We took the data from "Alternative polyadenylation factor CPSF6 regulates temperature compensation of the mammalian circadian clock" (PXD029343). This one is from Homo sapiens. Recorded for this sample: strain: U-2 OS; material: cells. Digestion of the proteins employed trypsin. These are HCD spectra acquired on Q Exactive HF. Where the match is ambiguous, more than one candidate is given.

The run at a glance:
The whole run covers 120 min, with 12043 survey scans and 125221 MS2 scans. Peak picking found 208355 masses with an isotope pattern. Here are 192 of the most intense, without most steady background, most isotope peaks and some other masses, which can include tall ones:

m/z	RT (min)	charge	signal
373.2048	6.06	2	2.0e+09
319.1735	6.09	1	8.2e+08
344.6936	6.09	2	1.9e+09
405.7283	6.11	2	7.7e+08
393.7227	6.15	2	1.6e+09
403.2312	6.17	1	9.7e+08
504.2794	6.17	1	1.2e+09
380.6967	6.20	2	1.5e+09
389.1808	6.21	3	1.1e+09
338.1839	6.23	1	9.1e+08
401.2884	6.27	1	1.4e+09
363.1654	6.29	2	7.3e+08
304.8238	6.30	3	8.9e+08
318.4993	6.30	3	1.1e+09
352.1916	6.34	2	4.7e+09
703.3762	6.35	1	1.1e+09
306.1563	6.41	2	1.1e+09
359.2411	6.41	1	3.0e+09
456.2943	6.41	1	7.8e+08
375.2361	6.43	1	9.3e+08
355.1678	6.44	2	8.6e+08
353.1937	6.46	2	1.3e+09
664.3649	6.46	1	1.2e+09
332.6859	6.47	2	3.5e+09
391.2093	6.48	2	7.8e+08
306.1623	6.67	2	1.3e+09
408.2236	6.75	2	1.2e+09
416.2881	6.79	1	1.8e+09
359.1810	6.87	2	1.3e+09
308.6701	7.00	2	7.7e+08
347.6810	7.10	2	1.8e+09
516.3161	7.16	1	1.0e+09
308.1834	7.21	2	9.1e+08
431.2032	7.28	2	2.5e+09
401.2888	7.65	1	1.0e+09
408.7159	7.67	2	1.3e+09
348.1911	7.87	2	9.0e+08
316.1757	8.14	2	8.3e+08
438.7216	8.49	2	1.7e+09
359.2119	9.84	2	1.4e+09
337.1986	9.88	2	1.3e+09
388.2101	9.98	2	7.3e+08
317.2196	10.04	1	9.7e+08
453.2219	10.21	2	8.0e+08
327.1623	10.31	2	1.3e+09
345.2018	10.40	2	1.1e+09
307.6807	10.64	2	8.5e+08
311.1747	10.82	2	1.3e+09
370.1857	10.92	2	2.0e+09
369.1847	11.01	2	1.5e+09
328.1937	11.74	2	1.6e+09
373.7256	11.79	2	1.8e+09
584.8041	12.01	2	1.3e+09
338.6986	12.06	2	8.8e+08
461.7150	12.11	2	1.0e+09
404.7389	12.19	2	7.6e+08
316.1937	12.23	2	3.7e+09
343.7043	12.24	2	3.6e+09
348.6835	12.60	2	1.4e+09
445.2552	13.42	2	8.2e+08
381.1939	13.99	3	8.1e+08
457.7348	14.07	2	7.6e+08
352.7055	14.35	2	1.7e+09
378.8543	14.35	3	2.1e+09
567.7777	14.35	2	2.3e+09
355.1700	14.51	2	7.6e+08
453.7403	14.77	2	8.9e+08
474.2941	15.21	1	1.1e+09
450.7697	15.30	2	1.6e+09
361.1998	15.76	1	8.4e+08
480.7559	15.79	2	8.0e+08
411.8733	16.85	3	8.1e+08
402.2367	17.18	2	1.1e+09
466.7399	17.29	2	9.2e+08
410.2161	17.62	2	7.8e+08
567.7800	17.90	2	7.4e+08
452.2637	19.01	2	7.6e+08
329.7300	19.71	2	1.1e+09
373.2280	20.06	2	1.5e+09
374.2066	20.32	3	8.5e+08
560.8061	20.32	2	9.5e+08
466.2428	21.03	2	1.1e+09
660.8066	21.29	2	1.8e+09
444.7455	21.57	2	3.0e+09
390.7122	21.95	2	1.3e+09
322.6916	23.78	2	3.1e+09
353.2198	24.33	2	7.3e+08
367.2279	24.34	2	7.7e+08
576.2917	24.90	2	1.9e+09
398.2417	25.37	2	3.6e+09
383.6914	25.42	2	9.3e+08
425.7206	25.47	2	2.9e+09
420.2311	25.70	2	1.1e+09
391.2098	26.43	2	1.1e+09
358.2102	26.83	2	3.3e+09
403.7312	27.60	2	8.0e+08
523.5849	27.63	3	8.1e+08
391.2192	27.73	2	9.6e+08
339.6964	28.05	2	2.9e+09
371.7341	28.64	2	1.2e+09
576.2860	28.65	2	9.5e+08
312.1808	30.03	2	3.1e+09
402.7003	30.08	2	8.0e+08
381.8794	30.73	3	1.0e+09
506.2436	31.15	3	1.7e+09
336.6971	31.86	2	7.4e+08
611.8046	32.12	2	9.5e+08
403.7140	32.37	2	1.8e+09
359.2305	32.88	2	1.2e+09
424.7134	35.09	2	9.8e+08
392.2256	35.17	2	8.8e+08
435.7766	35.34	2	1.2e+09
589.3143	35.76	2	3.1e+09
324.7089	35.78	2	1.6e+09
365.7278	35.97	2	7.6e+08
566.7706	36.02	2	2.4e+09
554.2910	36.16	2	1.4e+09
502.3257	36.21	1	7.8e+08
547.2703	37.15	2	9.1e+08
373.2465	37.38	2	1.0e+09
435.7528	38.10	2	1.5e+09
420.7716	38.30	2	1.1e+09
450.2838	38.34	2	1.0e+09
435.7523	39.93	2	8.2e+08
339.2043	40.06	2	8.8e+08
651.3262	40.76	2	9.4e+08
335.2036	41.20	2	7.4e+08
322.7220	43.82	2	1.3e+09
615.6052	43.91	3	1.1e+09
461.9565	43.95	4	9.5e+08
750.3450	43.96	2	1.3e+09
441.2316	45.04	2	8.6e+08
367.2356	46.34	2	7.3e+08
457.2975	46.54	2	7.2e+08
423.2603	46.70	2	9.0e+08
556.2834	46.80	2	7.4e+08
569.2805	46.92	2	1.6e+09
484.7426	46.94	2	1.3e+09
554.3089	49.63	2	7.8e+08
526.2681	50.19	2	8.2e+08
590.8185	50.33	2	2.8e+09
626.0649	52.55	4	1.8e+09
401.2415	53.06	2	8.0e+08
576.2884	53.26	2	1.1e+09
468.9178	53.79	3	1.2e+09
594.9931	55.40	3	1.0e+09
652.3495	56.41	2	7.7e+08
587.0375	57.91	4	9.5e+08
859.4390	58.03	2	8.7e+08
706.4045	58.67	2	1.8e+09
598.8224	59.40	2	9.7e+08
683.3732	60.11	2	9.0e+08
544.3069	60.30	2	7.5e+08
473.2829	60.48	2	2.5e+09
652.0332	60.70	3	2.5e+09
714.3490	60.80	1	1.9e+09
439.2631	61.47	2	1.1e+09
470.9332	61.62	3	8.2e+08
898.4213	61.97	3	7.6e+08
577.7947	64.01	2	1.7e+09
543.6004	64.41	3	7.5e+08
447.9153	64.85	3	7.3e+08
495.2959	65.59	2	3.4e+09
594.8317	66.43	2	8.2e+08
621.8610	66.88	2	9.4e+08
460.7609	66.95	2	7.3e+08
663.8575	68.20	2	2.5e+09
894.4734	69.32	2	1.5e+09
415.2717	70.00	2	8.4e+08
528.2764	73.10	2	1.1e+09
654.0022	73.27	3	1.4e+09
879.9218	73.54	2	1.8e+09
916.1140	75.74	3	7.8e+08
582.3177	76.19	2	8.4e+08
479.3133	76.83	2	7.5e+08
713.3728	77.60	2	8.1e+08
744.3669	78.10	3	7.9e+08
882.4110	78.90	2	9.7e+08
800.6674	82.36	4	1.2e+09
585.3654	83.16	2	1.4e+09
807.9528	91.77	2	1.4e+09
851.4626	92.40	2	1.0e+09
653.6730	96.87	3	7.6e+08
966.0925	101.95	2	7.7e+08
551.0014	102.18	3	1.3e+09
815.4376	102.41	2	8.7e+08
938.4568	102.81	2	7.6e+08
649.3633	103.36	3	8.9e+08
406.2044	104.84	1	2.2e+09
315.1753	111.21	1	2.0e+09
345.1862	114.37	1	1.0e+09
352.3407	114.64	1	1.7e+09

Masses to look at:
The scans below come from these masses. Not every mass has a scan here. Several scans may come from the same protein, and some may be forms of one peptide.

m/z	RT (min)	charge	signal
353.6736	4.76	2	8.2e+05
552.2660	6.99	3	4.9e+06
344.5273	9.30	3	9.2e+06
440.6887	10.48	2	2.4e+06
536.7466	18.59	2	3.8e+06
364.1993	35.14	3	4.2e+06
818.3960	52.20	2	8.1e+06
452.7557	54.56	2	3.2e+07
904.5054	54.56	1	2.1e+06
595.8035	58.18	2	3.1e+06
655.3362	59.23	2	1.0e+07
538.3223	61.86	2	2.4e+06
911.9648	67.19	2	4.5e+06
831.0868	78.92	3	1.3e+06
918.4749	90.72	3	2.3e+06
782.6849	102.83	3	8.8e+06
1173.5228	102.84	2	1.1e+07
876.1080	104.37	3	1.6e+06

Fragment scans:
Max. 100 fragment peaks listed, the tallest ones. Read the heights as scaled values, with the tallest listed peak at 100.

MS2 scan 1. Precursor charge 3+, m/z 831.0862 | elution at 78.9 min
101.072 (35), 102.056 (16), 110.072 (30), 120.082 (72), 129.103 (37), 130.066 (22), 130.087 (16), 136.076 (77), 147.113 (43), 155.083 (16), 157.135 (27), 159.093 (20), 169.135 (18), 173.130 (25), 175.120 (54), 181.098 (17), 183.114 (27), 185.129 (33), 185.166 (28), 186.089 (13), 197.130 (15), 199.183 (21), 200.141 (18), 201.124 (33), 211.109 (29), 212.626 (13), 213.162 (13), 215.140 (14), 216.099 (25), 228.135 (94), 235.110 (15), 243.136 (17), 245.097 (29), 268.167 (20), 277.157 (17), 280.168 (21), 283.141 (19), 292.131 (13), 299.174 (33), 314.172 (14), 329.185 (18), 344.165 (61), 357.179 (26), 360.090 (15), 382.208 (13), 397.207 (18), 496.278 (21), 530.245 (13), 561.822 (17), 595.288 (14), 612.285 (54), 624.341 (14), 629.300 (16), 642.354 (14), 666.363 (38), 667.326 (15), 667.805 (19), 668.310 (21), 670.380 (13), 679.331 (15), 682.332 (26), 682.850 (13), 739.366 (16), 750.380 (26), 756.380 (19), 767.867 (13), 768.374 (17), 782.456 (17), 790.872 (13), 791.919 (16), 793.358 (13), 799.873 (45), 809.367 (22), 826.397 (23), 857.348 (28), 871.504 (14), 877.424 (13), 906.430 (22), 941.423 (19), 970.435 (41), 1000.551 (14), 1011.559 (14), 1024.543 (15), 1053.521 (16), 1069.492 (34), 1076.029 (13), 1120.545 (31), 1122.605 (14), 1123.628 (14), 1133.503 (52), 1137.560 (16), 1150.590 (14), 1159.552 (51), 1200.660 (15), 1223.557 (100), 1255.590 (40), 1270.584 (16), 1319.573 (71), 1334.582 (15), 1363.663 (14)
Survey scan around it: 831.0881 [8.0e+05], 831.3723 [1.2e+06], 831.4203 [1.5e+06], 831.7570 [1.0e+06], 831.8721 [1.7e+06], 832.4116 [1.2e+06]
What each peak is:
y1: 147.113
y5: 679.331
y6: 826.397
y7: 941.423
y8: 1069.492
y10: 1223.557
y10^2: 612.285
b2: 228.135
b3: 299.174
b7: 756.380
y1-H2O: 129.103
y1-NH3: 130.087
y6-NH3: 809.367
y7-CH4SO: 877.424
y10-CH4SO: 1159.552
y11-NH3: 1334.582
y11-NH3^2: 667.805
y13-NH3^2: 767.867
b2-NH3: 211.109
b4-H2O: 382.208
b7-NH3: 739.366
b10-NH3: 1024.543
b11-H2O: 1122.605
a2: 200.141
int(QPG): 283.141
int(ELA): 314.172
int(TNI): 329.185
int(NIE): 357.179
immonium Q: 101.072
immonium E: 102.056
immonium H: 110.072
immonium F: 120.082
y11-NH3^2 13C: 668.310
y13-NH3^2 13C: 768.374
Rank 1: LNATNIELATVQPGQN[Deamidated]FHM[Oxidation]FTK
How sure: 90%

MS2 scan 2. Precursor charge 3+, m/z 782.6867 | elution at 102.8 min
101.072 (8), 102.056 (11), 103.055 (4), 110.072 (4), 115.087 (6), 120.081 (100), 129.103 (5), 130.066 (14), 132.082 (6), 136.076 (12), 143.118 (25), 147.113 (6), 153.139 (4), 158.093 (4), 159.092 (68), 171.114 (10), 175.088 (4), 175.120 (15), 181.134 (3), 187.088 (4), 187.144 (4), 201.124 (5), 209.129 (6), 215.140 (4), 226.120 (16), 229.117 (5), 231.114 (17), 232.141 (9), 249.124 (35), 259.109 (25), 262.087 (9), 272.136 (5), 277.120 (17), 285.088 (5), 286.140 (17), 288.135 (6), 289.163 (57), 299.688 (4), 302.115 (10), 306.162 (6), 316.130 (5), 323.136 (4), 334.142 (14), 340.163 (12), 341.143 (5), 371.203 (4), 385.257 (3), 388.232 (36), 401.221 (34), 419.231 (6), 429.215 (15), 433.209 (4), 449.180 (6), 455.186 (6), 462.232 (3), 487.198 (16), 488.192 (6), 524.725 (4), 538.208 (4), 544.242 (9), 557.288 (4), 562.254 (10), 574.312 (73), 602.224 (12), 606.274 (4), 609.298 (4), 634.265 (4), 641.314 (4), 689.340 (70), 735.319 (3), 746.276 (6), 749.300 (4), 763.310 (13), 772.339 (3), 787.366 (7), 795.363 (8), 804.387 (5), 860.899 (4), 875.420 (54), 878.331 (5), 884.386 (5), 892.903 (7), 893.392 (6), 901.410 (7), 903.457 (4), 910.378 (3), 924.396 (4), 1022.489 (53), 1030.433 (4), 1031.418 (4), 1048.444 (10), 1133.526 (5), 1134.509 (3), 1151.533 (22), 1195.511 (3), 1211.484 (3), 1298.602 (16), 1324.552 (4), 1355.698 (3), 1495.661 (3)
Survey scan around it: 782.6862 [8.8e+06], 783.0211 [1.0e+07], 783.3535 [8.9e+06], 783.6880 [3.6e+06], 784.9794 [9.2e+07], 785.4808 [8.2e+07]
What each peak is:
y1: 175.120
y2: 232.141
y3: 289.163
y4: 388.232
y5: 574.312
y6: 689.340
y7: 875.420
y8: 1022.489
y9: 1151.533
y10: 1298.602
y14^2: 892.903
b2: 277.120
b3: 334.142
b5: 562.254
b7: 787.366
b8: 901.410
b9: 1048.444
b10: 1195.511
b11: 1324.552
y1-NH3: 158.093
y3-NH3: 272.136
y4-NH3: 371.203
y5-NH3: 557.288
y9-H2O: 1133.526
y9-NH3: 1134.509
y14-CH4SO^2: 860.899
b2-H2O: 259.109
b3-H2O: 316.130
b4-H2O: 429.215
b5-H2O: 544.242
b8-NH3: 884.386
b9-H2O: 1030.433
b9-NH3: 1031.418
a1: 102.056
a2: 249.124
int(GI-CO): 143.118
int(GI): 171.114
int(ID-CO): 201.124
int(PQ): 226.120
int(ID): 229.117
int(NM[Oxidation]): 262.087
int(GID): 286.140
int(WD): 302.115
int(PQN): 340.163
int(FGID): 433.209
int(PQNM[Oxidation]): 487.198
int(WDW): 488.192
int(PQNM[Oxidation]F): 634.265
int(PQNM[Oxidation]FE): 763.310
immonium Q: 101.072
immonium F: 120.081
immonium W: 159.092
Rank 1: EFGIDPQNM[Oxidation]FEFWDWVGGR
How sure: 99%

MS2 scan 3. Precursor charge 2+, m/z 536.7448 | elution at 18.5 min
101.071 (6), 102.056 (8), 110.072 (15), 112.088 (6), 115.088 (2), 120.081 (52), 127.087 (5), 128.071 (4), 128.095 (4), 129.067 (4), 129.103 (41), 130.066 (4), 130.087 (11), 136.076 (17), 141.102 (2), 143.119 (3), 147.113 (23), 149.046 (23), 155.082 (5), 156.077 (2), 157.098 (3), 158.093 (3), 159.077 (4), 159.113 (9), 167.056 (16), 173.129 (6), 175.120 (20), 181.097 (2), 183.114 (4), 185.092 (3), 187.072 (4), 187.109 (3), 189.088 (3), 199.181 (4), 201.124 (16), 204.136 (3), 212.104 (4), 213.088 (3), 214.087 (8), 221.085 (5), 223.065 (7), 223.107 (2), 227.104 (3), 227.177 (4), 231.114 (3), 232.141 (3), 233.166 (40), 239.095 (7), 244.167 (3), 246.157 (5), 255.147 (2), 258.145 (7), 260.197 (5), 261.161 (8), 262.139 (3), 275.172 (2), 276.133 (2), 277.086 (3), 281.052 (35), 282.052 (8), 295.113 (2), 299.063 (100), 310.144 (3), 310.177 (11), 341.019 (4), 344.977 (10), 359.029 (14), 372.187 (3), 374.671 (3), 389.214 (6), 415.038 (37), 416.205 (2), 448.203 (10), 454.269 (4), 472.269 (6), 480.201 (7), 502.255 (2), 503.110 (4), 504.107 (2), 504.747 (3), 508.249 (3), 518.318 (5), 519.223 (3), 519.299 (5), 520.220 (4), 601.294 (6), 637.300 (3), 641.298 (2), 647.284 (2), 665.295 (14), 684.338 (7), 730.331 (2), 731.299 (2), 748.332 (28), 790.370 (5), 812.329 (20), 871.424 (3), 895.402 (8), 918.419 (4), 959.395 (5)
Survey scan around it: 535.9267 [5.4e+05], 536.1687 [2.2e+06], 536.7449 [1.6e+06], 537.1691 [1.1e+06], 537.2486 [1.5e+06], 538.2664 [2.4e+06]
What each peak is:
y1: 147.113
y2: 275.172
y3: 389.214
y5: 665.295
y6: 812.329
y7: 959.395
y7^2: 480.201
b2: 261.161
y1-H2O: 129.103
y1-NH3: 130.087
y2-NH3: 258.145
y3-NH3: 372.187
y5-CH4SO: 601.294
y5-H2O: 647.284
y6-CH4SO: 748.332
y7-CH4SO: 895.402
y7-CH4SO^2: 448.203
b4-H2O: 519.223
a2: 233.166
precursor-CH4SO^2: 504.747
immonium Q: 101.071
immonium E: 102.056
immonium F: 120.081
Rank 1: LFM[Oxidation]EM[Oxidation]NQK
How sure: 99%

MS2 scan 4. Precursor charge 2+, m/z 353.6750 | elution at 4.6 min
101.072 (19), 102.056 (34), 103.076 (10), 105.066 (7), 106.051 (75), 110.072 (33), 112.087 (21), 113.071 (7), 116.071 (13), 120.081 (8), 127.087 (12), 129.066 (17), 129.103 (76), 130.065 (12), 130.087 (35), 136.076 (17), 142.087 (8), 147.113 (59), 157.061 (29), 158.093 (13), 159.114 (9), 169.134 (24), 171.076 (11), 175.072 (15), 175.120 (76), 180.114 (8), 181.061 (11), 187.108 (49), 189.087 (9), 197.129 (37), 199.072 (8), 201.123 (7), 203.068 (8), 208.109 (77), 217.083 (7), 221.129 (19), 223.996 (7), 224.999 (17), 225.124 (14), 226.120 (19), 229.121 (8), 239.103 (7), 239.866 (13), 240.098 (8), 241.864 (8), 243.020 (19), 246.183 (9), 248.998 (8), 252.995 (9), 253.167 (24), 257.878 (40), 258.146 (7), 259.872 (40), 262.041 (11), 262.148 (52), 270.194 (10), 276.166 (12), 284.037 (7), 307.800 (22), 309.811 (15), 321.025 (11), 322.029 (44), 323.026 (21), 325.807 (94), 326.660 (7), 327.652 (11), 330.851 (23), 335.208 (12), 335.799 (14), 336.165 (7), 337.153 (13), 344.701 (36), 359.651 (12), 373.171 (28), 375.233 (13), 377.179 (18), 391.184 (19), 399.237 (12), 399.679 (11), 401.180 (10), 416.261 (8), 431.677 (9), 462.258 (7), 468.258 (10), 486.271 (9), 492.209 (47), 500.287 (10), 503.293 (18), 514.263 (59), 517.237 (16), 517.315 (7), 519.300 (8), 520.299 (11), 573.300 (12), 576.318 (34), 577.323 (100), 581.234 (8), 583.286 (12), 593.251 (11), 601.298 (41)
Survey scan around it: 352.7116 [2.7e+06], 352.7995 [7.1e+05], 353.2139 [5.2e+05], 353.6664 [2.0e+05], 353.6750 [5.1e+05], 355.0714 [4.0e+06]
What each peak is: none made
Rank 1: no peptide assigned

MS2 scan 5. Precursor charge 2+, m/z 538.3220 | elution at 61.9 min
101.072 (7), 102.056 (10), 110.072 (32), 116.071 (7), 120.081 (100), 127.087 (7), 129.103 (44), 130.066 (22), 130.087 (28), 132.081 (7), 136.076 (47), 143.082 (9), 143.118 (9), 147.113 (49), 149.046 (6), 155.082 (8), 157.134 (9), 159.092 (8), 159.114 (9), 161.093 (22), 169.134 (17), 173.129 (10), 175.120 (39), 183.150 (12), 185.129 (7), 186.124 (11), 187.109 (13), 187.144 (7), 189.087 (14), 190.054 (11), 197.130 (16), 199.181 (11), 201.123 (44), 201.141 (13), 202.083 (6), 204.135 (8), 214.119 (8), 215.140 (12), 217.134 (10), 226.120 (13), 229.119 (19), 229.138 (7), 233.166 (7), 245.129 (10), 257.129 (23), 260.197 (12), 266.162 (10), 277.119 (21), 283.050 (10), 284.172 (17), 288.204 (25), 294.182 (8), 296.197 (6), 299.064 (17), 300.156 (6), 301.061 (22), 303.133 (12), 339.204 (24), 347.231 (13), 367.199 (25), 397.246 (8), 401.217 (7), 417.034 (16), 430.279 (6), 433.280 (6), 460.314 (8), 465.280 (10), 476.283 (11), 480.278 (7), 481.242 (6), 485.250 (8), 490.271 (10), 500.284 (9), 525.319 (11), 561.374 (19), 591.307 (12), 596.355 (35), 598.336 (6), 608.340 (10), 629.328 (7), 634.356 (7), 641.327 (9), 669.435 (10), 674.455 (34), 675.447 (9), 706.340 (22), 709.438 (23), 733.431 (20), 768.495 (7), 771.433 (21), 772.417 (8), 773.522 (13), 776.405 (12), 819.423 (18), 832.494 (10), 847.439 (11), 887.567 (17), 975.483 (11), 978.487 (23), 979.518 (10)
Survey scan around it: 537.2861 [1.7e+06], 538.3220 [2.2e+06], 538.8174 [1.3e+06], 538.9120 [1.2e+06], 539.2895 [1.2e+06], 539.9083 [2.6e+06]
What each peak is:
y1: 147.113
y2: 260.197
y3: 347.231
y4: 460.314
y6: 674.455
y7: 773.522
y8: 887.567
b2: 189.087
b3: 303.133
y1-H2O: 129.103
y1-NH3: 130.087
a2: 161.093
Rank 1: TSNVLTLSLK
How sure: 90%

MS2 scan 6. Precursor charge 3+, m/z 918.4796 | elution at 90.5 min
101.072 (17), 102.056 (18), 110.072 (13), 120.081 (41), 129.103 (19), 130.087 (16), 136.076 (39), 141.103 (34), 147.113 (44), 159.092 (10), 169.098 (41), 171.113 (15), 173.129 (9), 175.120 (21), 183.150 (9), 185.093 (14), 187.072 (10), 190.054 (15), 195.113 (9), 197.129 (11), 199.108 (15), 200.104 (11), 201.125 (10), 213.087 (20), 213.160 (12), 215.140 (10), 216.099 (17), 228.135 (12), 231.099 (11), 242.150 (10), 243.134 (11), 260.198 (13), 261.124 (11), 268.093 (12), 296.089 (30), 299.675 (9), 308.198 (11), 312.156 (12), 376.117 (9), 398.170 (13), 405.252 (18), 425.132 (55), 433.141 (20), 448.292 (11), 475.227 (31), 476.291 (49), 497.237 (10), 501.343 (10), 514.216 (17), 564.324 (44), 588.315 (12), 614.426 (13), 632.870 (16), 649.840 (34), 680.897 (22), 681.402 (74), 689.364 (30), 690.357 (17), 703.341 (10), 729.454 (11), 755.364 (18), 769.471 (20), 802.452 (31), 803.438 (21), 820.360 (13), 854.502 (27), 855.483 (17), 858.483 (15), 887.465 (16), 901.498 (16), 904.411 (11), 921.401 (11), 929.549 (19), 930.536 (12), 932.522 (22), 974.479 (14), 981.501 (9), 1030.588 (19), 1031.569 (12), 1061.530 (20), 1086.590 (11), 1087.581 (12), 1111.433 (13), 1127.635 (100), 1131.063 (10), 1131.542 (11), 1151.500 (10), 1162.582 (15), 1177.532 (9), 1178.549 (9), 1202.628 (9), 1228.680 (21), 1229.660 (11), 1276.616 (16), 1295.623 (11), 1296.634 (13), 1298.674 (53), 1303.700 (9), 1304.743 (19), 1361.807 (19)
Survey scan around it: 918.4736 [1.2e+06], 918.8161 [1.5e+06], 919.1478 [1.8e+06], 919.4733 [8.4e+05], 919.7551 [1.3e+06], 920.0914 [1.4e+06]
What each peak is:
y1: 147.113
y2: 260.198
y4: 501.343
y5: 614.426
y6: 729.454
y7: 858.483
y9: 1030.588
y10: 1127.635
y10^2: 564.324
y11: 1228.680
b2: 169.098
b5: 476.291
b8: 769.471
b9: 932.522
b12: 1295.623
y1-H2O: 129.103
y1-NH3: 130.087
y20-NH3^2: 1131.063
a2: 141.103
a5: 448.292
int(PPL): 308.198
int(PPPL): 405.252
int(PTAED): 514.216
immonium Q: 101.072
immonium E: 102.056
immonium Y: 136.076
b12 13C: 1296.634
Rank 1: APPPLPPVYSM[Oxidation]ETETPTAEDIQLLK
How sure: 99%

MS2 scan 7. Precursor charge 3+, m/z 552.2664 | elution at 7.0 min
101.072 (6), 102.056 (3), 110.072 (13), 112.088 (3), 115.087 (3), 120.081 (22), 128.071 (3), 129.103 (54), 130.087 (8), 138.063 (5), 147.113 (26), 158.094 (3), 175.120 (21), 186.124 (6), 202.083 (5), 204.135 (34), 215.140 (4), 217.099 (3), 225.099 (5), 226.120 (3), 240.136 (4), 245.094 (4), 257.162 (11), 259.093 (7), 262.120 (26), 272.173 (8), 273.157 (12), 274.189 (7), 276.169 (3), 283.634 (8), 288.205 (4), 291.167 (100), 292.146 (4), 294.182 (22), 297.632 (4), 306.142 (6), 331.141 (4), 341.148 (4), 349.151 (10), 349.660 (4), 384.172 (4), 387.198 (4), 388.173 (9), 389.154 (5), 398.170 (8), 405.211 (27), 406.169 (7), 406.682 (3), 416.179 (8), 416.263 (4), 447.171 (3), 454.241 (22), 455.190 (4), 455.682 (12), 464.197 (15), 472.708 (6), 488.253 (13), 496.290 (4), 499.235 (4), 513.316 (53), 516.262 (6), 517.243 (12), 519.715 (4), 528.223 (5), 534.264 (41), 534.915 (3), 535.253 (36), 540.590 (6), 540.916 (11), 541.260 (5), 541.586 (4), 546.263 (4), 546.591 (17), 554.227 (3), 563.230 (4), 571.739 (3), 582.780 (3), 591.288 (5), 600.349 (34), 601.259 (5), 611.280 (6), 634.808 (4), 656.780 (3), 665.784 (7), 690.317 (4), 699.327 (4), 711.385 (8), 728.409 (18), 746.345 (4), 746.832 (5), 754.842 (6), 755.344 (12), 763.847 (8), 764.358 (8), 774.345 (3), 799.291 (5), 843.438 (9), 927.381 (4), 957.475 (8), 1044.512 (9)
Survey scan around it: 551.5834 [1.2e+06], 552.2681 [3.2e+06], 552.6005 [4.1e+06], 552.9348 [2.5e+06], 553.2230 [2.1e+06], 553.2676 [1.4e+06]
What each peak is:
y1: 175.120
y2: 288.205
y3: 416.263
y4: 513.316
y4^2: 257.162
y5: 600.349
y6: 728.409
y7: 843.438
y8: 957.475
y9: 1044.512
y10^2: 591.288
y11^2: 634.808
y12^2: 699.327
y13^2: 763.847
b5: 611.280
b5^2: 306.142
b6^2: 349.660
b7^2: 406.682
b8: 927.381
b8^2: 464.197
b9^2: 528.223
b10^2: 571.739
y1-NH3: 158.094
y4-NH3: 496.290
y6-NH3: 711.385
y10-NH3^2: 582.780
y12-H2O^2: 690.317
y13-H2O^2: 754.842
b2-H2O: 240.136
b5-NH3^2: 297.632
b6-NH3^2: 341.148
b7-NH3^2: 398.170
b8-H2O^2: 455.190
b8-NH3^2: 455.682
b9-NH3^2: 519.715
b10-NH3^2: 563.230
precursor-H2O^3: 546.263
precursor-NH3^3: 546.591
immonium Q: 101.072
immonium E: 102.056
immonium H: 110.072
immonium R-NH3: 112.088
Rank 1: KEESHSNDQSPQIR
How sure: 99%

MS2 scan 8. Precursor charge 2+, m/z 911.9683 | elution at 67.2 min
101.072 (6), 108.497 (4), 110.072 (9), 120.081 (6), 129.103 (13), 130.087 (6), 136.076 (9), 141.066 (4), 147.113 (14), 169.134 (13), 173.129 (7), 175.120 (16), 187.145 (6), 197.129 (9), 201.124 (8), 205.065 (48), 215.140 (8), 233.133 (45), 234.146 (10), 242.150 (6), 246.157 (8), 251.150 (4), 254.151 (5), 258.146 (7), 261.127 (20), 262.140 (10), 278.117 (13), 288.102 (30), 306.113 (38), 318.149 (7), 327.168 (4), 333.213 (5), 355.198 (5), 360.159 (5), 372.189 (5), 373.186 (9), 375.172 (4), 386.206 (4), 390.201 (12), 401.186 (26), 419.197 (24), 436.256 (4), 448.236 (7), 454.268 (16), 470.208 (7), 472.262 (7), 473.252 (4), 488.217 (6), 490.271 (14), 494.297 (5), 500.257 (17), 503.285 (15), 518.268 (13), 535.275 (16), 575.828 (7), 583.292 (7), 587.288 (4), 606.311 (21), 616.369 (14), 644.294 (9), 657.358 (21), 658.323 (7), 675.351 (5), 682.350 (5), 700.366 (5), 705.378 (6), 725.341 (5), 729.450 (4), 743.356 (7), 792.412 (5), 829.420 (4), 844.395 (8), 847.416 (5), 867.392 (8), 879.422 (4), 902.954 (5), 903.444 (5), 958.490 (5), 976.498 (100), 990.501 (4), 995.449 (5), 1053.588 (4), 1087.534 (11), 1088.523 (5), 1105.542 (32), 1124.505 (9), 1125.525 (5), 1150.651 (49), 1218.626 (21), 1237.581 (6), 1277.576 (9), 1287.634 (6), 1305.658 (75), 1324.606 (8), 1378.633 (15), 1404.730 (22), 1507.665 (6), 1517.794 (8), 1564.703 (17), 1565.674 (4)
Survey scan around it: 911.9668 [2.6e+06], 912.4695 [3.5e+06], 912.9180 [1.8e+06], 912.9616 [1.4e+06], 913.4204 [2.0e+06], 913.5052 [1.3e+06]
What each peak is:
y1: 147.113
y2: 234.146
y3: 333.213
y4: 448.236
y5: 535.275
y6: 606.311
y7: 705.378
y8: 792.412
y10: 976.498
y11: 1105.542
y12: 1218.626
y13: 1305.658
y14: 1404.730
b2: 205.065
b3: 306.113
b4: 419.197
b5: 518.268
y1-H2O: 129.103
y1-NH3: 130.087
y10-H2O: 958.490
y11-H2O: 1087.534
y11-NH3: 1088.523
b2-CH4SO: 141.066
b3-H2O: 288.102
b4-CH4SO: 355.198
b4-H2O: 401.186
b5-CH4SO: 454.268
b5-H2O: 500.257
b6-H2O: 587.288
b7-H2O: 700.366
b8-H2O: 829.420
a3: 278.117
a5: 490.271
precursor-H2O^2: 902.954
precursor-NH3^2: 903.444
int(SL-CO): 173.129
int(TL-CO): 187.145
int(TL-H2O): 197.129
int(SL): 201.124
int(TL): 215.140
int(SVA): 258.146
Rank 1: M[Oxidation]GTLVSLEPSSVASDVSK
How sure: 99%

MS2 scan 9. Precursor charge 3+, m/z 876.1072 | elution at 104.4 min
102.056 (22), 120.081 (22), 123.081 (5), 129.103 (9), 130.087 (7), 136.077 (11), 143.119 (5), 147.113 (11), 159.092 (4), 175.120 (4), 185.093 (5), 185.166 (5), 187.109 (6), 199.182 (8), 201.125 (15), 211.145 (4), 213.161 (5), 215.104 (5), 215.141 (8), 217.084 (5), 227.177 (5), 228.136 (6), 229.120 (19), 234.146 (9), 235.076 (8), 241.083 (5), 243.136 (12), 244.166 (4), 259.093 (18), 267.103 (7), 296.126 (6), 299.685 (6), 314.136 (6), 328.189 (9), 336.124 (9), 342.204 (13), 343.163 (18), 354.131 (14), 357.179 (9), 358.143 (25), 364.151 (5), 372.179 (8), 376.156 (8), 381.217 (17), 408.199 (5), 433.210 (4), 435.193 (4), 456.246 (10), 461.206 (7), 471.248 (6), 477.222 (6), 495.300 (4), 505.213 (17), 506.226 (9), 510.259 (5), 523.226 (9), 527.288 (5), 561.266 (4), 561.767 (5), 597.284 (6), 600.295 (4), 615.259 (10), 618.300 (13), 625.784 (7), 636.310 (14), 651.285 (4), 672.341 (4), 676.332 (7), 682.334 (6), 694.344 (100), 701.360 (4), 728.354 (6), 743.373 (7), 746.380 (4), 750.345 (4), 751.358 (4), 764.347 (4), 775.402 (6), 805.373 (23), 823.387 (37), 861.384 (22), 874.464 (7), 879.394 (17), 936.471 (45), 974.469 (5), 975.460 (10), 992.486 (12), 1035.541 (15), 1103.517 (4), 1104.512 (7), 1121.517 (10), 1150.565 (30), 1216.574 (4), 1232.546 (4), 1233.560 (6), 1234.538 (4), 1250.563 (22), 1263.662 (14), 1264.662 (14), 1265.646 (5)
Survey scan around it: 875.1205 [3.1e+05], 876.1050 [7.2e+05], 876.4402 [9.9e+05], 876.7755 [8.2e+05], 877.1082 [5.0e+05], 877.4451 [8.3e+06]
What each peak is:
y1: 147.113
y2: 234.146
y3: 381.217
y4: 510.259
y5: 597.284
y6: 694.344
y7: 823.387
y8: 936.471
y9: 1035.541
y10: 1150.565
y11: 1263.662
y15^2: 874.464
b2: 229.120
b3: 376.156
b4: 523.226
b5: 636.310
b6: 750.345
b7: 879.394
b8: 992.486
b9: 1121.517
b10: 1250.563
y1-H2O: 129.103
y1-NH3: 130.087
y6-H2O: 676.332
y7-H2O: 805.373
b3-H2O: 358.143
b4-H2O: 505.213
b5-H2O: 618.300
b7-H2O: 861.384
b8-H2O: 974.469
b8-NH3: 975.460
b9-H2O: 1103.517
b9-NH3: 1104.512
b10-H2O: 1232.546
a1: 102.056
a2: 201.125
int(PS): 185.093
int(VI-CO): 185.166
int(DV-CO): 187.109
int(IL-CO): 199.182
int(VI): 213.161
int(DV): 215.104
int(EL-CO): 215.141
int(SE): 217.084
int(IL): 227.177
int(LN): 228.136
int(EE-H2O): 241.083
int(EL): 243.136
int(EE): 259.093
int(EPS-H2O): 296.126
int(EPS): 314.136
int(LDV): 328.189
int(ILD): 342.204
int(LNE): 357.179
int(SEF): 364.151
int(ELE): 372.179
int(M[Oxidation]FL): 408.199
int(PSEF): 461.206
int(EILD): 471.248
immonium F: 120.081
b10-H2O 13C: 1233.560
y11 13C: 1264.662
Rank 1: EVM[Oxidation]FLNELEEILDVIEPSEFSK
How sure: 99%

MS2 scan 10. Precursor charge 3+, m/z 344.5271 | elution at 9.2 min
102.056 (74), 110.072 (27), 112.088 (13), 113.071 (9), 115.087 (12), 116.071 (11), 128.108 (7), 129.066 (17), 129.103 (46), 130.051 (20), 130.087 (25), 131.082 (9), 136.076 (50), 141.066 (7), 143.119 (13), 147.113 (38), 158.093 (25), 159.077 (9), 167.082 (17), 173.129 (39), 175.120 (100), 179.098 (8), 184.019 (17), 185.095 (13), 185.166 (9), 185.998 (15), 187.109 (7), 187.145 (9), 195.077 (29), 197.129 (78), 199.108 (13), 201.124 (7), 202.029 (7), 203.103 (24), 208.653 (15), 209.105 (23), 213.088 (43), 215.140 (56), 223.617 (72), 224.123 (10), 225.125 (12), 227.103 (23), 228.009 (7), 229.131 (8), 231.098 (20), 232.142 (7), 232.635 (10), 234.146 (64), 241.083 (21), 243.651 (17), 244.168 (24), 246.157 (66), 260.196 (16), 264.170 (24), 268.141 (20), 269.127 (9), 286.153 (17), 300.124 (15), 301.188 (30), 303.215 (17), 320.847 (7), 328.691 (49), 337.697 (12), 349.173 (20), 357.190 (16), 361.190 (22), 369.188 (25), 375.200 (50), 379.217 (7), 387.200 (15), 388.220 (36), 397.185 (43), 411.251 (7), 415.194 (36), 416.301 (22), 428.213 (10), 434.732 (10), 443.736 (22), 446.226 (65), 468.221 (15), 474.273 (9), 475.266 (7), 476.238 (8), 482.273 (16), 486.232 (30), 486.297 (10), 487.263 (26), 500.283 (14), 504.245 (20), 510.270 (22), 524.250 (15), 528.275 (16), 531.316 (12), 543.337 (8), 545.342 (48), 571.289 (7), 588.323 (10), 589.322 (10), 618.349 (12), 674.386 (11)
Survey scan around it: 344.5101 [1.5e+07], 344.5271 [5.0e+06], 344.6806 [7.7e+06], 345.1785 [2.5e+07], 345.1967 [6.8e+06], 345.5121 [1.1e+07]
What each peak is:
y1: 175.120
y2: 303.215
y3: 416.301
y3^2: 208.653
y4: 545.342
y5: 674.386
y5^2: 337.697
y1-NH3: 158.093
y4-H2O^2: 264.170
y5-H2O^2: 328.691
y7-NH3^2: 443.736
b2-NH3: 213.088
immonium E: 102.056
immonium R-NH3: 112.088
Rank 1: QTQEEIKR
How sure: 90%

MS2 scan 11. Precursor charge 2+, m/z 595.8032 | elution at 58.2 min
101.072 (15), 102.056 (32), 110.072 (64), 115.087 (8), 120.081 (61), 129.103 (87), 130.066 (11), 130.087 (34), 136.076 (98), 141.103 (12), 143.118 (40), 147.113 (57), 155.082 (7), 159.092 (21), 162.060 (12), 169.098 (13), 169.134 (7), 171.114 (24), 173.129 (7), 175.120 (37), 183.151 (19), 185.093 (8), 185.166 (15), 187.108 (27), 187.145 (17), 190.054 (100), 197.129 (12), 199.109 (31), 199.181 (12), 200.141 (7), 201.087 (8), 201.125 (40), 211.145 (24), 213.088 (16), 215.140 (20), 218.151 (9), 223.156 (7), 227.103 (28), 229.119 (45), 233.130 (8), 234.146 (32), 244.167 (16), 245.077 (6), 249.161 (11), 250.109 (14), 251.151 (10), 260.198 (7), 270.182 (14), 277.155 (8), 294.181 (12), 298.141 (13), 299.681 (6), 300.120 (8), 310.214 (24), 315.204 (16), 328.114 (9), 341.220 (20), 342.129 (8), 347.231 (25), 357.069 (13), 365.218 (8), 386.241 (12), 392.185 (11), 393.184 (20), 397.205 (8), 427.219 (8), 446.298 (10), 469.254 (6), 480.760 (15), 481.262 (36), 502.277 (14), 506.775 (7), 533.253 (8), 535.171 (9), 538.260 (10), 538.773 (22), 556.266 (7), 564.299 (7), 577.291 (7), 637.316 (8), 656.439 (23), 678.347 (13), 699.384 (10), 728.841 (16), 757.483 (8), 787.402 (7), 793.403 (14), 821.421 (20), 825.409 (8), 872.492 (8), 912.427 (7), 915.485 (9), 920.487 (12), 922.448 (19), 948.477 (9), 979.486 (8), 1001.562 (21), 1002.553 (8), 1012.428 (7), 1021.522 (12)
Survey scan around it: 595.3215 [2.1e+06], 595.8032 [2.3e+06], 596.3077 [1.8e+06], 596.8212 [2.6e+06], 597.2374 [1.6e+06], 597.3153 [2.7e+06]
What each peak is:
y1: 147.113
y2: 234.146
y3: 347.231
y4: 446.298
y6: 656.439
y7: 757.483
y9: 1001.562
b1: 190.054
b4: 535.171
y1-H2O: 129.103
y1-NH3: 130.087
a1: 162.060
immonium E: 102.056
Rank 1: [Acetyl]-M[Oxidation]EDTPLVISK
How sure: 99%

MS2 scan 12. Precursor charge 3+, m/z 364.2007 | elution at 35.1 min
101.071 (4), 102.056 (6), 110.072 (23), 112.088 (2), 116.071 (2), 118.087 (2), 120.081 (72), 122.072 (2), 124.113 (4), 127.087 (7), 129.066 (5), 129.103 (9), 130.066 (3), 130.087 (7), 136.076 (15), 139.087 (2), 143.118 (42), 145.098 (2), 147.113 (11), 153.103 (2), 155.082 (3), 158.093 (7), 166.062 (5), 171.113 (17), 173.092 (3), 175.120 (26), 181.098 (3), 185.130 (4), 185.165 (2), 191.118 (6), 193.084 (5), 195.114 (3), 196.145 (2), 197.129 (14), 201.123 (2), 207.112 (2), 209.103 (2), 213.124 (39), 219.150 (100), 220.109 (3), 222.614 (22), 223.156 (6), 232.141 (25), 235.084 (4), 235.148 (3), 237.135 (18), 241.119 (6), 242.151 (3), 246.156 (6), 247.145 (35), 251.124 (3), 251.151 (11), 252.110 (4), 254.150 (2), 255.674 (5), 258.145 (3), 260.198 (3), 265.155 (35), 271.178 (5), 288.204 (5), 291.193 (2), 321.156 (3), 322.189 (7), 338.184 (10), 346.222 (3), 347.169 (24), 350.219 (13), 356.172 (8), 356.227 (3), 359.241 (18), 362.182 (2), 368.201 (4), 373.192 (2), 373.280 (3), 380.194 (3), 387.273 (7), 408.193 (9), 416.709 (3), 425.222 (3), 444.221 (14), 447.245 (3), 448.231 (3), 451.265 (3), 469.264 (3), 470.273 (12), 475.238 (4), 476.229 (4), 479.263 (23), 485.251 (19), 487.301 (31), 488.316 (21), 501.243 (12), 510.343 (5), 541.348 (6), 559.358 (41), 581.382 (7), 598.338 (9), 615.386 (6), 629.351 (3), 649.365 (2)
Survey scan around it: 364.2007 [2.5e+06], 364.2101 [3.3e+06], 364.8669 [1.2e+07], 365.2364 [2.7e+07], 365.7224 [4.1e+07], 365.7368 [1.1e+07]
What each peak is:
y1: 175.120
y2: 338.184
y3: 485.251
y4: 598.338
y5^2: 368.201
y6^2: 425.222
b2: 242.151
y1-NH3: 158.093
y2-NH3: 321.156
y6-NH3^2: 416.709
b4-H2O: 475.238
b4-NH3: 476.229
a1: 101.071
immonium H: 110.072
immonium R-NH3: 112.088
immonium F: 120.081
immonium Y: 136.076
Rank 1: QINHIFYR
How sure: 99%
Apparently also in the isolation window: VHIEIGPDGR [z=3] - y2 232.141, b2 237.135, y3 347.169, b3 350.219, y4 444.221, b4 479.263, y5 501.243, b6 649.365

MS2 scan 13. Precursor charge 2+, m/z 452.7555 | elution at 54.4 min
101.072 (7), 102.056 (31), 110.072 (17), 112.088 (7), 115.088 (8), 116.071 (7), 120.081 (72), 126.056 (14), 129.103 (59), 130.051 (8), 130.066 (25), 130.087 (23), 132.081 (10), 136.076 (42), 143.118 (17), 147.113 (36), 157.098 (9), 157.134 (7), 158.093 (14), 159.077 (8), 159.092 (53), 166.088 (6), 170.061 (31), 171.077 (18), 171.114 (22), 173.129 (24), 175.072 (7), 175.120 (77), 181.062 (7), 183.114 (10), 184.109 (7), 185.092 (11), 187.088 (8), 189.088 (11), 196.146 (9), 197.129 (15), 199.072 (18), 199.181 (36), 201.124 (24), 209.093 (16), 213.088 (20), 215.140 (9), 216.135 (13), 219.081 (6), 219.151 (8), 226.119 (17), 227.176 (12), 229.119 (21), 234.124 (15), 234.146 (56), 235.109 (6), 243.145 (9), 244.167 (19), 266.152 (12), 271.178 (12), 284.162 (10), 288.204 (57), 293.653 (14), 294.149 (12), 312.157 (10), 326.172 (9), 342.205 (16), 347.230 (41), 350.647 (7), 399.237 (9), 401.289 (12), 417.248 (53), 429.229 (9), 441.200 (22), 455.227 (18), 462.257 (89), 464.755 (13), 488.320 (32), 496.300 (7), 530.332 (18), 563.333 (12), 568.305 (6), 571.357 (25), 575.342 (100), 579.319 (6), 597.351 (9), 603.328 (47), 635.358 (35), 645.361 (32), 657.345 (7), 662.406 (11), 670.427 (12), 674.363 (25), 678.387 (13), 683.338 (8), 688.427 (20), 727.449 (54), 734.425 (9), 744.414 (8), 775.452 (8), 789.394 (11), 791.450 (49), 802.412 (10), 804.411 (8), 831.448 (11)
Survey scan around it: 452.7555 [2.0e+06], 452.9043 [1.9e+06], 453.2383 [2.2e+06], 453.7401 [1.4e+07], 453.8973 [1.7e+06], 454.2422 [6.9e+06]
What each peak is:
y1: 147.113
y2: 234.146
y3: 347.230
y4: 462.257
y5: 575.342
y6: 688.427
y7: 775.452
y1-H2O: 129.103
y1-NH3: 130.087
y2-H2O: 216.135
b2-H2O: 199.072
b3-H2O: 312.157
a1: 102.056
a2: 189.088
int(ILD): 342.205
Rank 1: ESILDLSK
How sure: 99%
Apparently also in the isolation window: IGVM[Oxidation]SLIR [z=2] - b2 171.114, y1 175.120, y2 288.204, y3 401.289, y4 488.320, y5 635.358, y6 734.425, y7 791.450

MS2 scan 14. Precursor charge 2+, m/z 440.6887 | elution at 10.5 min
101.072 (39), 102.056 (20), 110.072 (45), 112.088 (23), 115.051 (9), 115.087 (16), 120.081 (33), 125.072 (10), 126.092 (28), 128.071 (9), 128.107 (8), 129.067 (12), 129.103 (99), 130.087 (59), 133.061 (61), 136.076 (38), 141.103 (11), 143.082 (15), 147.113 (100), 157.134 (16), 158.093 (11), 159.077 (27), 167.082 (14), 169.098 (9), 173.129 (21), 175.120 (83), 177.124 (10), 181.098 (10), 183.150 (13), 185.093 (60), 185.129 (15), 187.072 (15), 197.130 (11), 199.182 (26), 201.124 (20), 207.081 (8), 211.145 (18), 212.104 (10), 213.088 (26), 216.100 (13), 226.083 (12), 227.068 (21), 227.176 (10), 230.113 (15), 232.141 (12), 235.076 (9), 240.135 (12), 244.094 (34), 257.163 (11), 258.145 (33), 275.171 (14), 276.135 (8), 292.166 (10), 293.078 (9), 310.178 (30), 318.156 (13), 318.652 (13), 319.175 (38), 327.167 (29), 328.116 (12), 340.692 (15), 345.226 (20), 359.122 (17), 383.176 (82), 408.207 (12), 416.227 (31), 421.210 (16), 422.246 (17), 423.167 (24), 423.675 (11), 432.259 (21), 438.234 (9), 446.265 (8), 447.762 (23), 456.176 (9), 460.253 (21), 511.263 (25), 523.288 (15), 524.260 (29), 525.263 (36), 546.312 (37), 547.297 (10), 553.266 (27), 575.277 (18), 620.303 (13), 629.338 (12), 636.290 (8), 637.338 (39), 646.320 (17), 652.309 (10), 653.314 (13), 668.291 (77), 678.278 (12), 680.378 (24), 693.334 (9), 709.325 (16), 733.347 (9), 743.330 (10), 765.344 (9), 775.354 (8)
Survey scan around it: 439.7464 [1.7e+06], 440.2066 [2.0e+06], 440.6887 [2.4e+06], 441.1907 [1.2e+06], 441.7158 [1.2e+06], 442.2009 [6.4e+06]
What each peak is:
y1: 147.113
y2: 310.178
y3: 438.234
y4: 553.266
y5: 668.291
y6: 765.344
y6^2: 383.176
b2: 213.088
b3: 328.116
y1-H2O: 129.103
y1-NH3: 130.087
y2-H2O: 292.166
y3-NH3: 421.210
a2: 185.093
int(DDQ): 359.122
int(PDDQ): 456.176
immonium Q: 101.072
immonium Y: 136.076
Rank 1: DPDDQYK
How sure: 99%

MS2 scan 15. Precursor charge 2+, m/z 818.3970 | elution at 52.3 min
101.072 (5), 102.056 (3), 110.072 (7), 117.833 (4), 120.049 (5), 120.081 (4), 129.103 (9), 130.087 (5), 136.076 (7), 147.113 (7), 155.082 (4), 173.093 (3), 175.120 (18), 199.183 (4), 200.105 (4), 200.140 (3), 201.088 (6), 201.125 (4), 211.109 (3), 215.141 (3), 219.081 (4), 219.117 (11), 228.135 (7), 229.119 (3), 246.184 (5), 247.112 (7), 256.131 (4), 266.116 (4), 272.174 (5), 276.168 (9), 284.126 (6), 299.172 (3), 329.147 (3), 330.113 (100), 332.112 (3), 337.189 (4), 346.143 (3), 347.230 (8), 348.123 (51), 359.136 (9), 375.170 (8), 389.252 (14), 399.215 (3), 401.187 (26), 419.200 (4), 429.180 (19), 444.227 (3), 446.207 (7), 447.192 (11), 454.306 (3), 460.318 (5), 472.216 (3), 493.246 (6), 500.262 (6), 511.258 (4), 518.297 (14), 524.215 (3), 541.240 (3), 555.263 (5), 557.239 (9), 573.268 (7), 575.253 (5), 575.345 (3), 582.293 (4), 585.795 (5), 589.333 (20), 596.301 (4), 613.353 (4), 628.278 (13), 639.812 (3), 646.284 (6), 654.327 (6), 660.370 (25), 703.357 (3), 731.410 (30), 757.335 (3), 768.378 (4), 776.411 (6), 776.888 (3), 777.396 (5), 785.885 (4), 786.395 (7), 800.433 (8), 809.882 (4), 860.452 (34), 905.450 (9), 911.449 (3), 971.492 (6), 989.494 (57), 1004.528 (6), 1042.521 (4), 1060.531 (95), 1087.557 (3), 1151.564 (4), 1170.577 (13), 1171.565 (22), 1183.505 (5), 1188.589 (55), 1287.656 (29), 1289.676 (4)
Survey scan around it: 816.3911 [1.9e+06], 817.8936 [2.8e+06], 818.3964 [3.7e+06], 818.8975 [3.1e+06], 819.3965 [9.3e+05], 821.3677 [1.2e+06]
What each peak is:
y1: 175.120
y2: 276.168
y3: 389.252
y4: 518.297
y5: 589.333
y6: 660.370
y7: 731.410
y8: 860.452
y9: 989.494
y10: 1060.531
y11: 1188.589
y12: 1287.656
b2: 201.088
b3: 348.123
b4: 447.192
b5: 575.253
b6: 646.284
y9-H2O: 971.492
y10-H2O: 1042.521
y11-H2O: 1170.577
y11-NH3: 1171.565
y11-H2O^2: 585.795
b3-CH4SO: 284.126
b3-H2O: 330.113
b4-H2O: 429.180
b5-H2O: 557.239
b6-CH4SO: 582.293
b6-H2O: 628.278
a1: 102.056
a2: 173.093
a4: 419.200
int(QA): 200.105
int(VQ-CO): 200.140
int(IT): 215.141
int(AM[Oxidation]): 219.081
int(M[Oxidation]V-CO): 219.117
int(VQ): 228.135
int(M[Oxidation]V): 247.112
int(VQA): 299.172
int(QAE): 329.147
int(M[Oxidation]VQ): 375.170
int(AM[Oxidation]VQ): 446.207
immonium Q: 101.072
Rank 1: EAM[Oxidation]VQAEEAAAEITR as its M+1 isotope
How sure: 90%

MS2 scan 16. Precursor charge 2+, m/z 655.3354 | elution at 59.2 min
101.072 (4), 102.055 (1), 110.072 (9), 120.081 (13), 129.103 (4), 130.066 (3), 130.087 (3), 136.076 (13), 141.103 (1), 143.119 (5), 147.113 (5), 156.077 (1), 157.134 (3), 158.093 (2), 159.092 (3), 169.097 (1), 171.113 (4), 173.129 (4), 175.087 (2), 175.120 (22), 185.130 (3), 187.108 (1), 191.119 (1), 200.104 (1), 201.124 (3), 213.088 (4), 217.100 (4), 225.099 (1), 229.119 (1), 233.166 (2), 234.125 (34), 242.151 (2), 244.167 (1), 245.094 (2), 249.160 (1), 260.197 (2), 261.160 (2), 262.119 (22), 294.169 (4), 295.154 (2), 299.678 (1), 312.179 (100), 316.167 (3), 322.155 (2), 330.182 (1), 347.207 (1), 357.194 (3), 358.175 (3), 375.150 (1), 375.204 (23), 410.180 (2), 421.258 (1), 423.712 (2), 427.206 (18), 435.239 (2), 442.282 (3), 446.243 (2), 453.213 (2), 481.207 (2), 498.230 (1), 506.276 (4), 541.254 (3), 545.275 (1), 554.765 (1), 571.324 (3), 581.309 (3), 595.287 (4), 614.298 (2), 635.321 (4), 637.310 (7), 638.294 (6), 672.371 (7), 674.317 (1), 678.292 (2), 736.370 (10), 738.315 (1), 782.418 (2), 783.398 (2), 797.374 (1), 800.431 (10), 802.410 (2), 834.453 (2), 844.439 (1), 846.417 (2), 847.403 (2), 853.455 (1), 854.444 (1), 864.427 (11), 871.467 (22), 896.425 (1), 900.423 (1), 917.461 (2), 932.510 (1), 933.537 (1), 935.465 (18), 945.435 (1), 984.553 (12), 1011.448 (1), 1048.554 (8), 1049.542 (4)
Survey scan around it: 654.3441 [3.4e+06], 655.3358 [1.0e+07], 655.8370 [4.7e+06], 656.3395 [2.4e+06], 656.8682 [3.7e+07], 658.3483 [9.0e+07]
What each peak is:
y1: 175.120
y2: 322.155
y3: 435.239
y4: 506.276
y5: 635.321
y6: 736.370
y7: 864.427
y8: 935.465
y9: 1048.554
b2: 262.119
b3: 375.204
b4: 446.243
y1-NH3: 158.093
y4-CH4SO: 442.282
y5-CH4SO: 571.324
y6-CH4SO: 672.371
y7-CH4SO: 800.431
y7-H2O: 846.417
y7-NH3: 847.403
y7-H2O^2: 423.712
y8-CH4SO: 871.467
y8-H2O: 917.461
y9-CH4SO: 984.553
b2-NH3: 245.094
b3-H2O: 357.194
b3-NH3: 358.175
a2: 234.125
a3: 347.207
immonium Q: 101.072
immonium E: 102.055
immonium F: 120.081
Rank 1: NFLAQTEALM[Oxidation]R
How sure: 99%

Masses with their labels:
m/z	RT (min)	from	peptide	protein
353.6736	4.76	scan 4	unknown	-
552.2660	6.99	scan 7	KEESHSNDQSPQIR	EML4
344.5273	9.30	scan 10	QTQEEIKR	OSBPL8
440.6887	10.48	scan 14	DPDDQYK	LSM7
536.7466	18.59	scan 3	LFM[Oxidation]EM[Oxidation]NQK	PPP2R5D (or a close relative)
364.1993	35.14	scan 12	QINHIFYR	PPP2R5D
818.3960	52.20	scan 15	EAM[Oxidation]VQAEEAAAEITR as its M+1 isotope	NOP56
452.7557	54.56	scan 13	ESILDLSK	LSM7
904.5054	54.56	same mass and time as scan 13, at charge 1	ESILDLSK	LSM7
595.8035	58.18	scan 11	[Acetyl]-M[Oxidation]EDTPLVISK	PSMG3
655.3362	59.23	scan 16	NFLAQTEALM[Oxidation]R	GPI
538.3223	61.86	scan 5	TSNVLTLSLK	USP36
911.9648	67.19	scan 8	M[Oxidation]GTLVSLEPSSVASDVSK	PSMG3
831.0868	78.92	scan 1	LNATNIELATVQPGQN[Deamidated]FHM[Oxidation]FTK	PSMA5
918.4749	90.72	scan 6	APPPLPPVYSM[Oxidation]ETETPTAEDIQLLK	PPP2R5D
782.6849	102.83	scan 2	EFGIDPQNM[Oxidation]FEFWDWVGGR	GPI
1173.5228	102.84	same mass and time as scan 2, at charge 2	EFGIDPQNM[Oxidation]FEFWDWVGGR	GPI
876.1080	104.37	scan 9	EVM[Oxidation]FLNELEEILDVIEPSEFSK	PPP2R5D

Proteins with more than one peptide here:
- Scans 2 and 16: 2 peptides of Glucose-6-phosphate isomerase (GPI, P06744). These scans cover residues 255-273 and 428-438 of its 558 residues.
- Scans 3, 6, 9 and 12: 4 peptides of Serine/threonine-protein phosphatase 2A 56 kDa regulatory subunit delta isoform (PPP2R5D, Q14738). These scans cover residues 279-286, 377-398, 472-479 and 524-548 of its 602 residues. 1 of the peptides could also come from a close relative.
- Scans 8 and 11: 2 peptides of Proteasome assembly chaperone 3 (PSMG3, Q9BT73). These scans cover residues 1-10 and 42-59 of its 122 residues.
- Scans 13 and 14: 2 peptides of U6 snRNA-associated Sm-like protein LSm7 (LSM7, Q9UK45). These scans cover residues 10-17 and 57-63 of its 103 residues.